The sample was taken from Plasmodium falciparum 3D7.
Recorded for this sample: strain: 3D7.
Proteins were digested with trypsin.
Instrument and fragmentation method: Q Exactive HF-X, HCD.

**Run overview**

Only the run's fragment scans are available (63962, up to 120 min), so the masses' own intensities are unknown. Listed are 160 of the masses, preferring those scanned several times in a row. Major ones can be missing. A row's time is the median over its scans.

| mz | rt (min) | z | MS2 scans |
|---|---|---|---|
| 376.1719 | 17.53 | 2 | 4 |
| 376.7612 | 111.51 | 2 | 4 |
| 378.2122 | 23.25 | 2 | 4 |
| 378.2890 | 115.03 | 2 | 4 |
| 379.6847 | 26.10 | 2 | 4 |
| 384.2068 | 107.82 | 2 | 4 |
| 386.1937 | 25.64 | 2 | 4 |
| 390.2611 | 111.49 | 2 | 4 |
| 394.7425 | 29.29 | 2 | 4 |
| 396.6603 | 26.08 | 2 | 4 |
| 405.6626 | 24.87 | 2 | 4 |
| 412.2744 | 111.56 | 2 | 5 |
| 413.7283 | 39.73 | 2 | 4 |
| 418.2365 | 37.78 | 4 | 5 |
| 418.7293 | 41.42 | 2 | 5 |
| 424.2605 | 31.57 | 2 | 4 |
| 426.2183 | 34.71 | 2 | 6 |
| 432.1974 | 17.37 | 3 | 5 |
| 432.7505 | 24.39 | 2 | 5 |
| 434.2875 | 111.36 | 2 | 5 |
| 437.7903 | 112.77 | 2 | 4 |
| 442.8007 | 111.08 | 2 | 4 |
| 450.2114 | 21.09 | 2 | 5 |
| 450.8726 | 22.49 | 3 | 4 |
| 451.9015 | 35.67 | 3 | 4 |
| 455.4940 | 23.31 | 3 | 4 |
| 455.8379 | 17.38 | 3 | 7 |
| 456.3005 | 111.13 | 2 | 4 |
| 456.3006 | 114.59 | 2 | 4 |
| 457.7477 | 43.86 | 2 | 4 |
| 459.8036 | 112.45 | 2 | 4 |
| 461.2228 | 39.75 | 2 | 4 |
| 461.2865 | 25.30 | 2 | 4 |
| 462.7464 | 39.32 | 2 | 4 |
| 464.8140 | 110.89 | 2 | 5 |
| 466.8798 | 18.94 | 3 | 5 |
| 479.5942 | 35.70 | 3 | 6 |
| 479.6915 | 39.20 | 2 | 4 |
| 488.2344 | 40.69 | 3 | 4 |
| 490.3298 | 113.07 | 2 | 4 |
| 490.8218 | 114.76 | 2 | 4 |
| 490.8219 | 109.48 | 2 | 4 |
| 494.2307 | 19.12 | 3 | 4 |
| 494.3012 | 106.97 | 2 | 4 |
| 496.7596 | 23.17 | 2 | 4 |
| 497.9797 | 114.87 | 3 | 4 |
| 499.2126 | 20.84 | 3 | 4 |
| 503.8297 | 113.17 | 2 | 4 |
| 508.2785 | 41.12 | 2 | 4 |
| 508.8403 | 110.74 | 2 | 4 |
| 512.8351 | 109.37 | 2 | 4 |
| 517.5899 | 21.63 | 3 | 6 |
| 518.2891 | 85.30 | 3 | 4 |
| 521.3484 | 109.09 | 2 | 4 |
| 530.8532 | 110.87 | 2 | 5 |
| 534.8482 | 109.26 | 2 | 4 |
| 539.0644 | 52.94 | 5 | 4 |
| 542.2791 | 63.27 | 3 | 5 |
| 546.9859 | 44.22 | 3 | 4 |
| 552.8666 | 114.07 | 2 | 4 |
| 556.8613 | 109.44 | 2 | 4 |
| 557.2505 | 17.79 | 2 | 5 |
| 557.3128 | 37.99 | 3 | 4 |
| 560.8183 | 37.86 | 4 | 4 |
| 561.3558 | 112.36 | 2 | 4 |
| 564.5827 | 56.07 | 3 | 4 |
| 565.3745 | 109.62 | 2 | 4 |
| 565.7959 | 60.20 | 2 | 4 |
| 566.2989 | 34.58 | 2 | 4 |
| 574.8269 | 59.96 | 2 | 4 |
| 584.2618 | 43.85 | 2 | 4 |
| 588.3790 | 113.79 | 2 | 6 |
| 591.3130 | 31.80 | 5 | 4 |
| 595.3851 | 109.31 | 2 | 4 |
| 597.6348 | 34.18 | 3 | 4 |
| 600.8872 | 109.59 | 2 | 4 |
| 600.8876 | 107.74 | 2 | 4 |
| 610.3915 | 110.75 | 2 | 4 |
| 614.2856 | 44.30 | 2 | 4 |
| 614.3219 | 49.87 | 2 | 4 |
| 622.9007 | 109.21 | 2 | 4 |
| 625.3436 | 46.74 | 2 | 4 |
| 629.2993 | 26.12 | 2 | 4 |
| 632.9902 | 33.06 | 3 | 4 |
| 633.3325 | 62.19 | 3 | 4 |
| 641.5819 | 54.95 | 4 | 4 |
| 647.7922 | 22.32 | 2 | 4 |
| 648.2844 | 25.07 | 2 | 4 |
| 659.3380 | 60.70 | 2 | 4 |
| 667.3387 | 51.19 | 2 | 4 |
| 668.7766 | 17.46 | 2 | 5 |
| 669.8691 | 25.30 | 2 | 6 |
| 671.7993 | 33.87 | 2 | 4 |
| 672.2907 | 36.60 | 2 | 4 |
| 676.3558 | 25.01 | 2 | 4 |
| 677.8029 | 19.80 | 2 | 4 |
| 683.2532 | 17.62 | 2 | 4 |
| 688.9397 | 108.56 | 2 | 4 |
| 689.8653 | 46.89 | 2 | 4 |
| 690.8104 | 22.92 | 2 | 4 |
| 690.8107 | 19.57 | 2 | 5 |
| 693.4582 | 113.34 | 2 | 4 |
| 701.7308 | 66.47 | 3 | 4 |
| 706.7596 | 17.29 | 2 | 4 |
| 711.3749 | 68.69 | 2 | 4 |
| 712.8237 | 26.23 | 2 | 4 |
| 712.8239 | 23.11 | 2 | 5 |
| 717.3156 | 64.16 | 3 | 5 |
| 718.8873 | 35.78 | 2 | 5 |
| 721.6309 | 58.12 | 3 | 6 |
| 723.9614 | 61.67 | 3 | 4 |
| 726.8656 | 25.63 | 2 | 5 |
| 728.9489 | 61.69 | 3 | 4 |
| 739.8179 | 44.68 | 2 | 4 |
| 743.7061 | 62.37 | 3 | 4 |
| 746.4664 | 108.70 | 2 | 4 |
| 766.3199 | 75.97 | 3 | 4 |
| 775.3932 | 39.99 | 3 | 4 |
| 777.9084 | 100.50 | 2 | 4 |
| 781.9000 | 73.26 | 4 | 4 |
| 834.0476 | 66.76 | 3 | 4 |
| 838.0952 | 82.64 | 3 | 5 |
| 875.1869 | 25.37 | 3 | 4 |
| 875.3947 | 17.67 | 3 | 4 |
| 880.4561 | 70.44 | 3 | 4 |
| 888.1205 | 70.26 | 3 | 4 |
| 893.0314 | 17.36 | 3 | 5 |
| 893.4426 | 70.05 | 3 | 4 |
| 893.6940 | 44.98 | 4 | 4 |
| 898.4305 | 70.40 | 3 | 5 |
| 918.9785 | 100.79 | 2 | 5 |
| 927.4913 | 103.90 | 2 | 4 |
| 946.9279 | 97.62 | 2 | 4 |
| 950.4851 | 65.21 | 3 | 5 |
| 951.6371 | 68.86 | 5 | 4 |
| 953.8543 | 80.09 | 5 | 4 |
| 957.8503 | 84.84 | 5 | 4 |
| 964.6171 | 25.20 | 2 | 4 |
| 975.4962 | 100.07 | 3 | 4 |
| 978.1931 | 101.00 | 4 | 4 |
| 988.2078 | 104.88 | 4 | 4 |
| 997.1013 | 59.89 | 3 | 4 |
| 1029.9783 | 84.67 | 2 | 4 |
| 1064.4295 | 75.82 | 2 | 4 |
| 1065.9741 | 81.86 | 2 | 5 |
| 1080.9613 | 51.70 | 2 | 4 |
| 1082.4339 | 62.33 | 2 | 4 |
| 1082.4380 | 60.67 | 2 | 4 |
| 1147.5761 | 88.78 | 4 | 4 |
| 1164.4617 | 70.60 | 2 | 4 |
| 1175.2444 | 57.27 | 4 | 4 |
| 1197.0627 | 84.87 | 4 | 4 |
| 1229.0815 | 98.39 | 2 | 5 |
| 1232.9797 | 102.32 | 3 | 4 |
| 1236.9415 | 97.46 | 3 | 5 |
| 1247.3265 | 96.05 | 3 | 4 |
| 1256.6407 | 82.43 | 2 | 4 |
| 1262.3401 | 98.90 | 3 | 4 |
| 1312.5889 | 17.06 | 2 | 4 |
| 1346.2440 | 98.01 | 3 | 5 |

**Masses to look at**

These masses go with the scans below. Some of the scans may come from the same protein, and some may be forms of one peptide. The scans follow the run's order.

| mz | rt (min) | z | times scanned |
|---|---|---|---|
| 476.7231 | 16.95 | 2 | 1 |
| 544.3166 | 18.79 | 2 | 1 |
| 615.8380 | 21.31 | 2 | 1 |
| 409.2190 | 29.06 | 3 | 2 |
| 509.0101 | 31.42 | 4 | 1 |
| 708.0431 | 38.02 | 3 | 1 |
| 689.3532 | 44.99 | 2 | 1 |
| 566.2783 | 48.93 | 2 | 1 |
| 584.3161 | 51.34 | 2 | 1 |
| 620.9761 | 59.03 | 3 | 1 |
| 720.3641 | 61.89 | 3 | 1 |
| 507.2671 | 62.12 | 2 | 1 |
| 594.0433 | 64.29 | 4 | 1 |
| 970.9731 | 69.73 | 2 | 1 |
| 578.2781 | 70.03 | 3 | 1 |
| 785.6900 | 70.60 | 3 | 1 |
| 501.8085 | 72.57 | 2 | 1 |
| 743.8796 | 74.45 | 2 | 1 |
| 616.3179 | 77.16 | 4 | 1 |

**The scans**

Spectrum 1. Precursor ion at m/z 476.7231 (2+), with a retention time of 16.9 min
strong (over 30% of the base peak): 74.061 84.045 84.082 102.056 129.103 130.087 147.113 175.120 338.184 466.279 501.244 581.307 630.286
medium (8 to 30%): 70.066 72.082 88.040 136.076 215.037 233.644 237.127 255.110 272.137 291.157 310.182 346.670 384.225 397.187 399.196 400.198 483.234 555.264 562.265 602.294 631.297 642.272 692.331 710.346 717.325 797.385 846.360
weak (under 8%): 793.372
Possible peptides:
* TGTHNMYK isolated at M+1	99%
Annotated peaks:
74.061: a1
84.082: immonium K-NH3
129.103: y1-H2O
130.087: y1-NH3
136.076: immonium Y
147.113: y1
310.182: y2
346.670: y5++
397.187: b4
555.264: y4
642.272: b6
692.331: y5
793.372: y6

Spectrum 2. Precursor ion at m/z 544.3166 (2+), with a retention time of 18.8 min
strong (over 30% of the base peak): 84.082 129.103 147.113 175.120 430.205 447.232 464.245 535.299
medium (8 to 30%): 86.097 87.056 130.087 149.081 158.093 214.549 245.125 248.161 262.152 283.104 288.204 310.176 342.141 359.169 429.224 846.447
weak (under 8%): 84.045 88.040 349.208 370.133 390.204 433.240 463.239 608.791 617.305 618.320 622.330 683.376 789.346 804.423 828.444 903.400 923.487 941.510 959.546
Possible peptides:
* KIYIHGTQK	98%
Annotated peaks:
84.045: immonium Q-NH3
84.082: immonium K-NH3
86.097: immonium L/I
129.103: y1-H2O
130.087: y1-NH3
147.113: y1
433.240: y4
683.376: y6
828.444: y7-H2O
846.447: y7
941.510: b8
959.546: y8

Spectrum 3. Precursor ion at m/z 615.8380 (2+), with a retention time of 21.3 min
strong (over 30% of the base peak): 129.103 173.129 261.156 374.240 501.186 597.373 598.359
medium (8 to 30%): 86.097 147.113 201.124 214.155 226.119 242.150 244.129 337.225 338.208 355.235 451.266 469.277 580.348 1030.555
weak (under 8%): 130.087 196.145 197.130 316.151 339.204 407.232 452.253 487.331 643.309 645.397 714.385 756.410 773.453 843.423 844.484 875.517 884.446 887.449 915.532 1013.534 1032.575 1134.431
Possible peptides:
* TVDAAQKEIQK	99%
Annotated peaks:
86.097: immonium L/I
129.103: y1-H2O
130.087: y1-NH3
147.113: y1
173.129: a2
201.124: b2
316.151: b3
645.397: y5
714.385: b7
773.453: y6
843.423: b8
844.484: y7
915.532: y8
1013.534: y9-NH3
1030.555: y9

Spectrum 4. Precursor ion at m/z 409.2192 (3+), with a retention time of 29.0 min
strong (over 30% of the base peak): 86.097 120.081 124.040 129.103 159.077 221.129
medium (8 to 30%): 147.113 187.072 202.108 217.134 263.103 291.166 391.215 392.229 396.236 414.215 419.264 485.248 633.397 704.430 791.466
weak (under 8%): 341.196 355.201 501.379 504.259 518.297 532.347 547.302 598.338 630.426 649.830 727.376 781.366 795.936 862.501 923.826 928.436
Possible peptides:
* TFDASATIKGSK	99%
Annotated peaks:
86.097: immonium L/I
120.081: immonium F
129.103: y1-H2O
147.113: y1
159.077: int. AS
187.072: int. DA
221.129: a2
263.103: int. FD
291.166: y3
396.236: y8++
419.264: y4
532.347: y5
633.397: y6
704.430: y7
791.466: y8
862.501: y9

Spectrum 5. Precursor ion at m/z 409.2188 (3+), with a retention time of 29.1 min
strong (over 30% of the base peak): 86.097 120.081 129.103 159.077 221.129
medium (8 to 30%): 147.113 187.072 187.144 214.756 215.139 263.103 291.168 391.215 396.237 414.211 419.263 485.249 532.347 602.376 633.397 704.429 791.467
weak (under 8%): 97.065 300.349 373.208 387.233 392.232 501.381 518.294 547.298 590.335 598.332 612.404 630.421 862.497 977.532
The same precursor as scan 4 and at about the same time. Shared peaks include scan 4's y3, y4, y5, y6, y7, y8, y8++ and y9.
Possible peptides:
* TFDASATIKGSK	99%
Annotated peaks:
86.097: immonium L/I
120.081: immonium F
129.103: y1-H2O
147.113: y1
159.077: int. AS
187.072: int. DA
187.144: int. TI-CO
215.139: int. TI
221.129: a2
263.103: int. FD
291.168: y3
373.208: int. SATI
387.233: y8-H2O++
396.237: y8++
419.263: y4
532.347: y5
633.397: y6
704.429: y7
791.467: y8
862.497: y9
977.532: y10

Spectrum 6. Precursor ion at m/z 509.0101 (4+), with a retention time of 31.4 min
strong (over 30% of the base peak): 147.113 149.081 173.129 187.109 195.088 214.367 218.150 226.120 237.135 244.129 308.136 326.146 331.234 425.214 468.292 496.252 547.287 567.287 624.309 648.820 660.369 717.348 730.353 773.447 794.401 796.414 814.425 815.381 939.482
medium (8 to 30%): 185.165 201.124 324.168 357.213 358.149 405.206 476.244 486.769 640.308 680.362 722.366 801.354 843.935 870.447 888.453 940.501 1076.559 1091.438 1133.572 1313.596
Possible peptides:
* TSHVAQIYGHEDNIHLAK	99%
Annotated peaks:
147.113: y1
201.124: y2-NH3
218.150: y2
308.136: b3-H2O
324.168: int. SHV
326.146: b3
331.234: y3
358.149: int. YGH
425.214: b4
468.292: y4
496.252: b5
567.287: y10++
624.309: b6
640.308: y11-NH3++
648.820: y11++
939.482: y8
1076.559: y9
1133.572: y10

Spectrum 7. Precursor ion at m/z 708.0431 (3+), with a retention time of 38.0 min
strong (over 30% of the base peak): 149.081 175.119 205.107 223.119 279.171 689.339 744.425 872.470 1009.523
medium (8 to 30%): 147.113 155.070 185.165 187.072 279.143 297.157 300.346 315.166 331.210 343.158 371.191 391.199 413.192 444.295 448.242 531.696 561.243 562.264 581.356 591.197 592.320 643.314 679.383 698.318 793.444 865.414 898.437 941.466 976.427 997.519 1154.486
Possible peptides:
* KIDNSLNTNIHQYHIVGR	90%
Annotated peaks:
175.119: y1
297.157: int. NSL-H2O
315.166: int. NSL
331.210: y3
444.295: y4
581.356: y5
744.425: y6
872.470: y7
997.519: y17++
1009.523: y8

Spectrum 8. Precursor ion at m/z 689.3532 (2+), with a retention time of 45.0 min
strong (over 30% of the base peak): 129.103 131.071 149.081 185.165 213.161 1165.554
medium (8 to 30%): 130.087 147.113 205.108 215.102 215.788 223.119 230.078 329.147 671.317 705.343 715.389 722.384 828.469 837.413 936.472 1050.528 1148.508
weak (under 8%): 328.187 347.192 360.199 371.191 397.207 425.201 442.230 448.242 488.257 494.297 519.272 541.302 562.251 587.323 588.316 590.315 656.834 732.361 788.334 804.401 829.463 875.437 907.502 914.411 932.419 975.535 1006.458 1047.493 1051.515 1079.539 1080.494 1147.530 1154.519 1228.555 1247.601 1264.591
Possible peptides:
* IVDNVDNNTFVK	99%
Annotated peaks:
129.103: y1-H2O
130.087: y1-NH3
147.113: y1
185.165: a2
213.161: b2
215.102: int. VD
230.078: int. DN
328.187: b3
329.147: int. VDN
425.201: b4-NH3
442.230: b4
494.297: y4
541.302: b5
705.343: y6-NH3
722.384: y6
837.413: y7
936.472: y8
1050.528: y9
1147.530: y10-H2O
1148.508: y10-NH3
1165.554: y10
1247.601: y11-NH3

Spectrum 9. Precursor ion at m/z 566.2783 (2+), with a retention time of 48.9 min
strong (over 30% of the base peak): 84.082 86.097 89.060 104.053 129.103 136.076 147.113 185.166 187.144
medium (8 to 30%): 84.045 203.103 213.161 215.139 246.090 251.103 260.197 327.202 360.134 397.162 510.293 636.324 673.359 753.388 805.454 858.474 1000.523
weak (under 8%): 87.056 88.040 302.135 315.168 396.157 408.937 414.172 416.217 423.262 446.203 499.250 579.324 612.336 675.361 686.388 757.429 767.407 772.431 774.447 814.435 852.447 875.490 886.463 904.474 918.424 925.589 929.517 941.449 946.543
Possible peptides:
* MNNVYSYLK	99%
Annotated peaks:
84.082: immonium K-NH3
86.097: immonium L/I
87.056: immonium N
104.053: immonium M
129.103: y1-H2O
136.076: immonium Y
147.113: y1
246.090: b2
260.197: y2
360.134: b3
423.262: y3
510.293: y4
673.359: y5
772.431: y6
886.463: y7
1000.523: y8

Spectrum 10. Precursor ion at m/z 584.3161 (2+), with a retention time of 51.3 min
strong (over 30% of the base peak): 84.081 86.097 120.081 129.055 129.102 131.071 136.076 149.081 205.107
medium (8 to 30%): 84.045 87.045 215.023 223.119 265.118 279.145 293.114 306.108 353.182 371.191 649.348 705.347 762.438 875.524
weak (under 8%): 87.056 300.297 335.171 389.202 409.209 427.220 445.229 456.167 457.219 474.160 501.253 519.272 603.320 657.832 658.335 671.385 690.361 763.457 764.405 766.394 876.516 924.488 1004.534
Possible peptides:
* YEILNTSLSK	30%
Annotated peaks:
84.045: immonium E-H2O
84.081: immonium K-NH3
86.097: immonium L/I
87.056: immonium N
129.102: y1-H2O
136.076: immonium Y
265.118: a2
293.114: b2
389.202: int. TSLS
519.272: b4
649.348: y6
762.438: y7
875.524: y8

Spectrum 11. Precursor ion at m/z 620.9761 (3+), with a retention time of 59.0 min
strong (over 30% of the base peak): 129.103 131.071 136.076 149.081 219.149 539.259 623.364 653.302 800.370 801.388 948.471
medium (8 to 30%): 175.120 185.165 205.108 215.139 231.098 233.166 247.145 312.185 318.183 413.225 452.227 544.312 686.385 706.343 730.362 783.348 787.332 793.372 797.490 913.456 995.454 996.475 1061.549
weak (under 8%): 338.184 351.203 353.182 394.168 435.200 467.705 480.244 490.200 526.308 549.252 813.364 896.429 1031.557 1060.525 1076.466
Possible peptides:
* KLTEEEAFLFNSNYR	99%
Annotated peaks:
136.076: immonium Y
175.120: y1
215.139: int. LT
231.098: int. TE
338.184: y2
435.200: y3-NH3
452.227: y3
539.259: y4
653.302: y5
730.362: b6
783.348: y6-NH3
800.370: y6
896.429: y7-NH3
913.456: y7
948.471: b8
1060.525: y8
1061.549: b9

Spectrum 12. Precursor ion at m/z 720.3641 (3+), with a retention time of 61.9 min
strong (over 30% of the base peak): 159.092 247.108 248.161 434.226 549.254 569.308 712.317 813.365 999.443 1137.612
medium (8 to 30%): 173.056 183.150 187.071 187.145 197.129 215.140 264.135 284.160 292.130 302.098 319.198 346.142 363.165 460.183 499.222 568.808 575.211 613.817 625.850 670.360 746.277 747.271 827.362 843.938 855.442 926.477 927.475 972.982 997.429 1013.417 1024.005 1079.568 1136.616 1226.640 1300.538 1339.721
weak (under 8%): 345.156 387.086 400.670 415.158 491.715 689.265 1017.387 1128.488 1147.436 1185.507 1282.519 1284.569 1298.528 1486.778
Possible peptides:
* LTEEEAFLFNSNYRGQIK	90%
Annotated peaks:
187.145: a2
197.129: b2-H2O
215.140: b2
613.817: y10++
670.360: y11++
843.938: y14++
972.982: y16++
1079.568: y9
1226.640: y10
1339.721: y11
1486.778: y12

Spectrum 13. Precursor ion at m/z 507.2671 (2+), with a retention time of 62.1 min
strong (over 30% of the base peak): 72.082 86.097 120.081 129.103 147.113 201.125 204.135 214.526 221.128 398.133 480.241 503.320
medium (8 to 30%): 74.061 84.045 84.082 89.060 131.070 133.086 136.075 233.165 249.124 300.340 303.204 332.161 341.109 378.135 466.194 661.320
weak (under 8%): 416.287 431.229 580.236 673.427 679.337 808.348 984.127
Possible peptides:
* (pyro)-QDNGLSLVGK	99%
Annotated peaks:
72.082: immonium V
84.045: a1
84.082: immonium K-NH3
86.097: immonium L/I
129.103: y1-H2O
147.113: y1
201.125: int. LS
204.135: y2
303.204: y3
341.109: b3
398.133: b4
416.287: y4
503.320: y5
580.236: b6-H2O
673.427: y7

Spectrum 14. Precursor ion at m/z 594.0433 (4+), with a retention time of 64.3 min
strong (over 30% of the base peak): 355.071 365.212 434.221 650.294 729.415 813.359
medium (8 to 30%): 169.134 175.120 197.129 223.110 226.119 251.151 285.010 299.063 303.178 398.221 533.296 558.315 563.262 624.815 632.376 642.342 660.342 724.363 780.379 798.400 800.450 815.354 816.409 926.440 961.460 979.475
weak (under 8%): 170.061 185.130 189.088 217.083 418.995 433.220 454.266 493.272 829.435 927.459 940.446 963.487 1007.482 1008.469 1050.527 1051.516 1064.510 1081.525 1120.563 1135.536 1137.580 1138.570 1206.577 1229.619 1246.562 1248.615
Possible peptides:
* EFRDTTKEGAIAQLYSEMAGR	99%
Annotated peaks:
175.120: y1
303.178: y3
433.220: b3
434.221: y4
563.262: y5
624.815: b11++
650.294: y6
724.363: b13++
813.359: y7
926.440: y8
1007.482: b8
1064.510: b9
1135.536: b10
1248.615: b11

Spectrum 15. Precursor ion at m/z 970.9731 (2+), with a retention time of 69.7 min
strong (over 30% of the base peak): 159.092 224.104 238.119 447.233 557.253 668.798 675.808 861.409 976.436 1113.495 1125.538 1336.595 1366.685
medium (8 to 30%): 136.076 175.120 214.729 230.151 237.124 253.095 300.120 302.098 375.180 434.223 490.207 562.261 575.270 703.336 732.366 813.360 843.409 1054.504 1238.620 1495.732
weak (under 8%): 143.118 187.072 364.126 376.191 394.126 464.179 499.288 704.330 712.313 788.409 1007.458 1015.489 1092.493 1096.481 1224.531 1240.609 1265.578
Against scan 14, the neutral mass is about 432.21 Da lighter. The peaks in common include that scan's y1, y4 and y7. Moved by the same mass: that scan's b8 to 575.270 (b5 here), b10 to 703.336 (b7 here).
Possible peptides:
* DTTKEGAIAQLYSEMAGR	99%
Annotated peaks:
136.076: immonium Y
175.120: y1
300.120: b3-H2O
434.223: y4
557.253: b5-H2O
575.270: b5
703.336: b7
813.360: y7
1054.504: y9
1125.538: y10
1238.620: y11
1366.685: y13
1495.732: y14

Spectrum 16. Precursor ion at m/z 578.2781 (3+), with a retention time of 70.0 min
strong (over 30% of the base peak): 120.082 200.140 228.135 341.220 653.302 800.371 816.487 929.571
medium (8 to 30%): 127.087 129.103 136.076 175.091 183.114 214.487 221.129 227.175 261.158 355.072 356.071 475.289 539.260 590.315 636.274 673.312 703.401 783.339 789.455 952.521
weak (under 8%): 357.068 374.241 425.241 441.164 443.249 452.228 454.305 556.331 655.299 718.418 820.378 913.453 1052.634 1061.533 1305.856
Relative to scan 11, this peptide measures about 128.09 Da lighter. Recurring here: that scan's y3, y4, y5, y6 and y7. Moved by the same mass: scan 11's b8 to 820.378 (b7 here).
Possible peptides:
* LTEEEAFLFNSNYR	90%
Annotated peaks:
120.082: immonium F
136.076: immonium Y
452.228: y3
539.260: y4
636.274: y5-NH3
653.302: y5
655.299: b6-H2O
673.312: b6
783.339: y6-NH3
800.371: y6
820.378: b7
913.453: y7

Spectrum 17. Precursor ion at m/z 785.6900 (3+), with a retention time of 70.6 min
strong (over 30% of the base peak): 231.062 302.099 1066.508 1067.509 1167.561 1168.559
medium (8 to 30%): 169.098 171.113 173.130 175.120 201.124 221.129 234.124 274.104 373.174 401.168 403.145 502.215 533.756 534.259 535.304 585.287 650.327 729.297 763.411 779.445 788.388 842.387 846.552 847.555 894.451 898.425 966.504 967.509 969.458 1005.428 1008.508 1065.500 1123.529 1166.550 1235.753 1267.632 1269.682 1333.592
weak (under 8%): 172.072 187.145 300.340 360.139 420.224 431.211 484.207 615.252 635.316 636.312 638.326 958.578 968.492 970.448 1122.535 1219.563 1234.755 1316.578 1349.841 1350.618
Possible peptides:
* THDNFNLYNNNNMLDNFVR	99%
Annotated peaks:
175.120: y1
535.304: y4
615.252: b5
650.327: y5
729.297: b6
763.411: y6
842.387: b7
894.451: y7
1005.428: b8
1008.508: y8
1122.535: y9
1123.529: y9 13C
1219.563: y10-NH3
1333.592: y11-NH3
1350.618: y11

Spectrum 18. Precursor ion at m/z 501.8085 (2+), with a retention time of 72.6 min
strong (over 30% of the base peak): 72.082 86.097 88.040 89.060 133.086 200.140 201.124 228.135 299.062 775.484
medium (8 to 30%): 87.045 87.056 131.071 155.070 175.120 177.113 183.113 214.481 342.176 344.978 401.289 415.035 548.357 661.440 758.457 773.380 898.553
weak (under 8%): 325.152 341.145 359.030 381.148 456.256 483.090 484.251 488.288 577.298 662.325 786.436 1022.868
Possible peptides:
* NLNLFIIR	99%
Annotated peaks:
86.097: immonium L/I
87.056: a1
175.120: y1
200.140: a2
228.135: b2
325.152: b3-NH3
342.176: b3
401.289: y3
488.288: int. LNLF
548.357: y4
661.440: y5
758.457: y6-NH3
775.484: y6

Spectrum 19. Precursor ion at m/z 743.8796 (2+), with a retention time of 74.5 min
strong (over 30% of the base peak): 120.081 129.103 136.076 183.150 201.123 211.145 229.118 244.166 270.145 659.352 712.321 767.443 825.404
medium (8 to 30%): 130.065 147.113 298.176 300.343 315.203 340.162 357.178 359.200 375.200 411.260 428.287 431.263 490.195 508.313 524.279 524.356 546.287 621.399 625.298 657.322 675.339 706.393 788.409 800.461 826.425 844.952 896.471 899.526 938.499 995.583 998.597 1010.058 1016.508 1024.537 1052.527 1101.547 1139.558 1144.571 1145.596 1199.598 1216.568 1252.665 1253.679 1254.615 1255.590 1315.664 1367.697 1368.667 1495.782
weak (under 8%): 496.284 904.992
Possible peptides:
* SSLFNLISSYNNK	98%
Annotated peaks:
120.081: immonium F
129.103: y1-H2O
136.076: immonium Y
147.113: y1
270.145: b3-H2O
375.200: y3
625.298: y5
712.321: y6
825.404: y7
938.499: y8
1052.527: y9
1199.598: y10

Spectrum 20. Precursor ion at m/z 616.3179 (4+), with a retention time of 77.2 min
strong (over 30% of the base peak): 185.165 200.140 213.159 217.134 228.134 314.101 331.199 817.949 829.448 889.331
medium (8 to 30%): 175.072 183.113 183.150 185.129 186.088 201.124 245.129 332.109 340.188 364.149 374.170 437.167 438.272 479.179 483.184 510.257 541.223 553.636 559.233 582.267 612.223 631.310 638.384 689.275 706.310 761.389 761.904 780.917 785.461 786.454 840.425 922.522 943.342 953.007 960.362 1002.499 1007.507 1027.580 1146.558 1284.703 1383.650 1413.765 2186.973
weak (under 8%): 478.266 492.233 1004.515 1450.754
Possible peptides:
* NLDSEFVPFEEKEIFSLYKK	99%
Annotated peaks:
200.140: a2
228.134: b2
314.101: int. DSE-H2O
332.109: int. DSE
364.149: int. SEF
374.170: int. PFE
438.272: y3
479.179: int. DSEF
541.223: b5-H2O
559.233: b5
631.310: int. PFEEK
638.384: y5
689.275: b6-NH3
706.310: b6
780.917: y12++
785.461: y6
829.448: y13++
1027.580: y8
1284.703: y10
1413.765: y11

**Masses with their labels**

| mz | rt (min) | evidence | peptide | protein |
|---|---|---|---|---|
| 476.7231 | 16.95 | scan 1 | TGTHNMYK isolated at M+1 | 60S ribosomal protein L18a (Q8IDS6) |
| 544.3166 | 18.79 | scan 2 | KIYIHGTQK | PRE-binding protein (Q8IJS7) |
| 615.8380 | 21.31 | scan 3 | TVDAAQKEIQK | PRE-binding protein (Q8IJS7) |
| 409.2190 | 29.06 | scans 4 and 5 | TFDASATIKGSK | PRE-binding protein (Q8IJS7) |
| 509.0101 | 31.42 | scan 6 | TSHVAQIYGHEDNIHLAK | PRE-binding protein (Q8IJS7) |
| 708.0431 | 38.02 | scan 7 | KIDNSLNTNIHQYHIVGR | 60S ribosomal protein L18a (Q8IDS6) |
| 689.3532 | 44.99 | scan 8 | IVDNVDNNTFVK | AP2 domain transcription factor, putative (C6KSY0) |
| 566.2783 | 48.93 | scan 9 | MNNVYSYLK | AP2 domain transcription factor, putative (C6KSY0) |
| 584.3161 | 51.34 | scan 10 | YEILNTSLSK (only a guess) | Uncharacterized protein (Q8IKW6), if the peptide is right |
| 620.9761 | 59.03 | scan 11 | KLTEEEAFLFNSNYR | PRE-binding protein (Q8IJS7) |
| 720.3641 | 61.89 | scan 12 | LTEEEAFLFNSNYRGQIK | PRE-binding protein (Q8IJS7) |
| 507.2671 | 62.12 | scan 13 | (pyro)-QDNGLSLVGK | PRE-binding protein (Q8IJS7) |
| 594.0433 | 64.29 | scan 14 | EFRDTTKEGAIAQLYSEMAGR | 60S ribosomal protein L18a (Q8IDS6) |
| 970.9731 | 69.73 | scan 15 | DTTKEGAIAQLYSEMAGR | 60S ribosomal protein L18a (Q8IDS6) |
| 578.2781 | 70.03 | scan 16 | LTEEEAFLFNSNYR | PRE-binding protein (Q8IJS7) |
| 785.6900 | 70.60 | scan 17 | THDNFNLYNNNNMLDNFVR | AP2 domain transcription factor, putative (C6KSY0) |
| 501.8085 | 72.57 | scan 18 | NLNLFIIR | PRE-binding protein (Q8IJS7) |
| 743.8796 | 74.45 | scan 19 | SSLFNLISSYNNK | Uncharacterized protein (Q8IKW6) |
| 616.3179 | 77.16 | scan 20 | NLDSEFVPFEEKEIFSLYKK | PRE-binding protein (Q8IJS7) |

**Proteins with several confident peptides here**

- Scans 1, 7, 14 and 15: 4 peptides of 60S ribosomal protein L18a (PF3D7_1341200, Q8IDS6). These scans cover residues 4-21 and 94-122 of its 184 residues.
- Scans 2, 3, 4, 5, 6, 11, 12, 13, 16, 18 and 20: 10 peptides of PRE-binding protein (PF3D7_1011800, Q8IJS7). These scans cover residues 634-645, 662-681, 692-709, 735-753, 833-850 and 918-937 of its 1139 residues.
- Scans 8, 9 and 17: 3 peptides of AP2 domain transcription factor, putative (PF3D7_0613800, C6KSY0). These scans cover residues 979-990, 2248-2256 and 2786-2804 of its 4109 residues.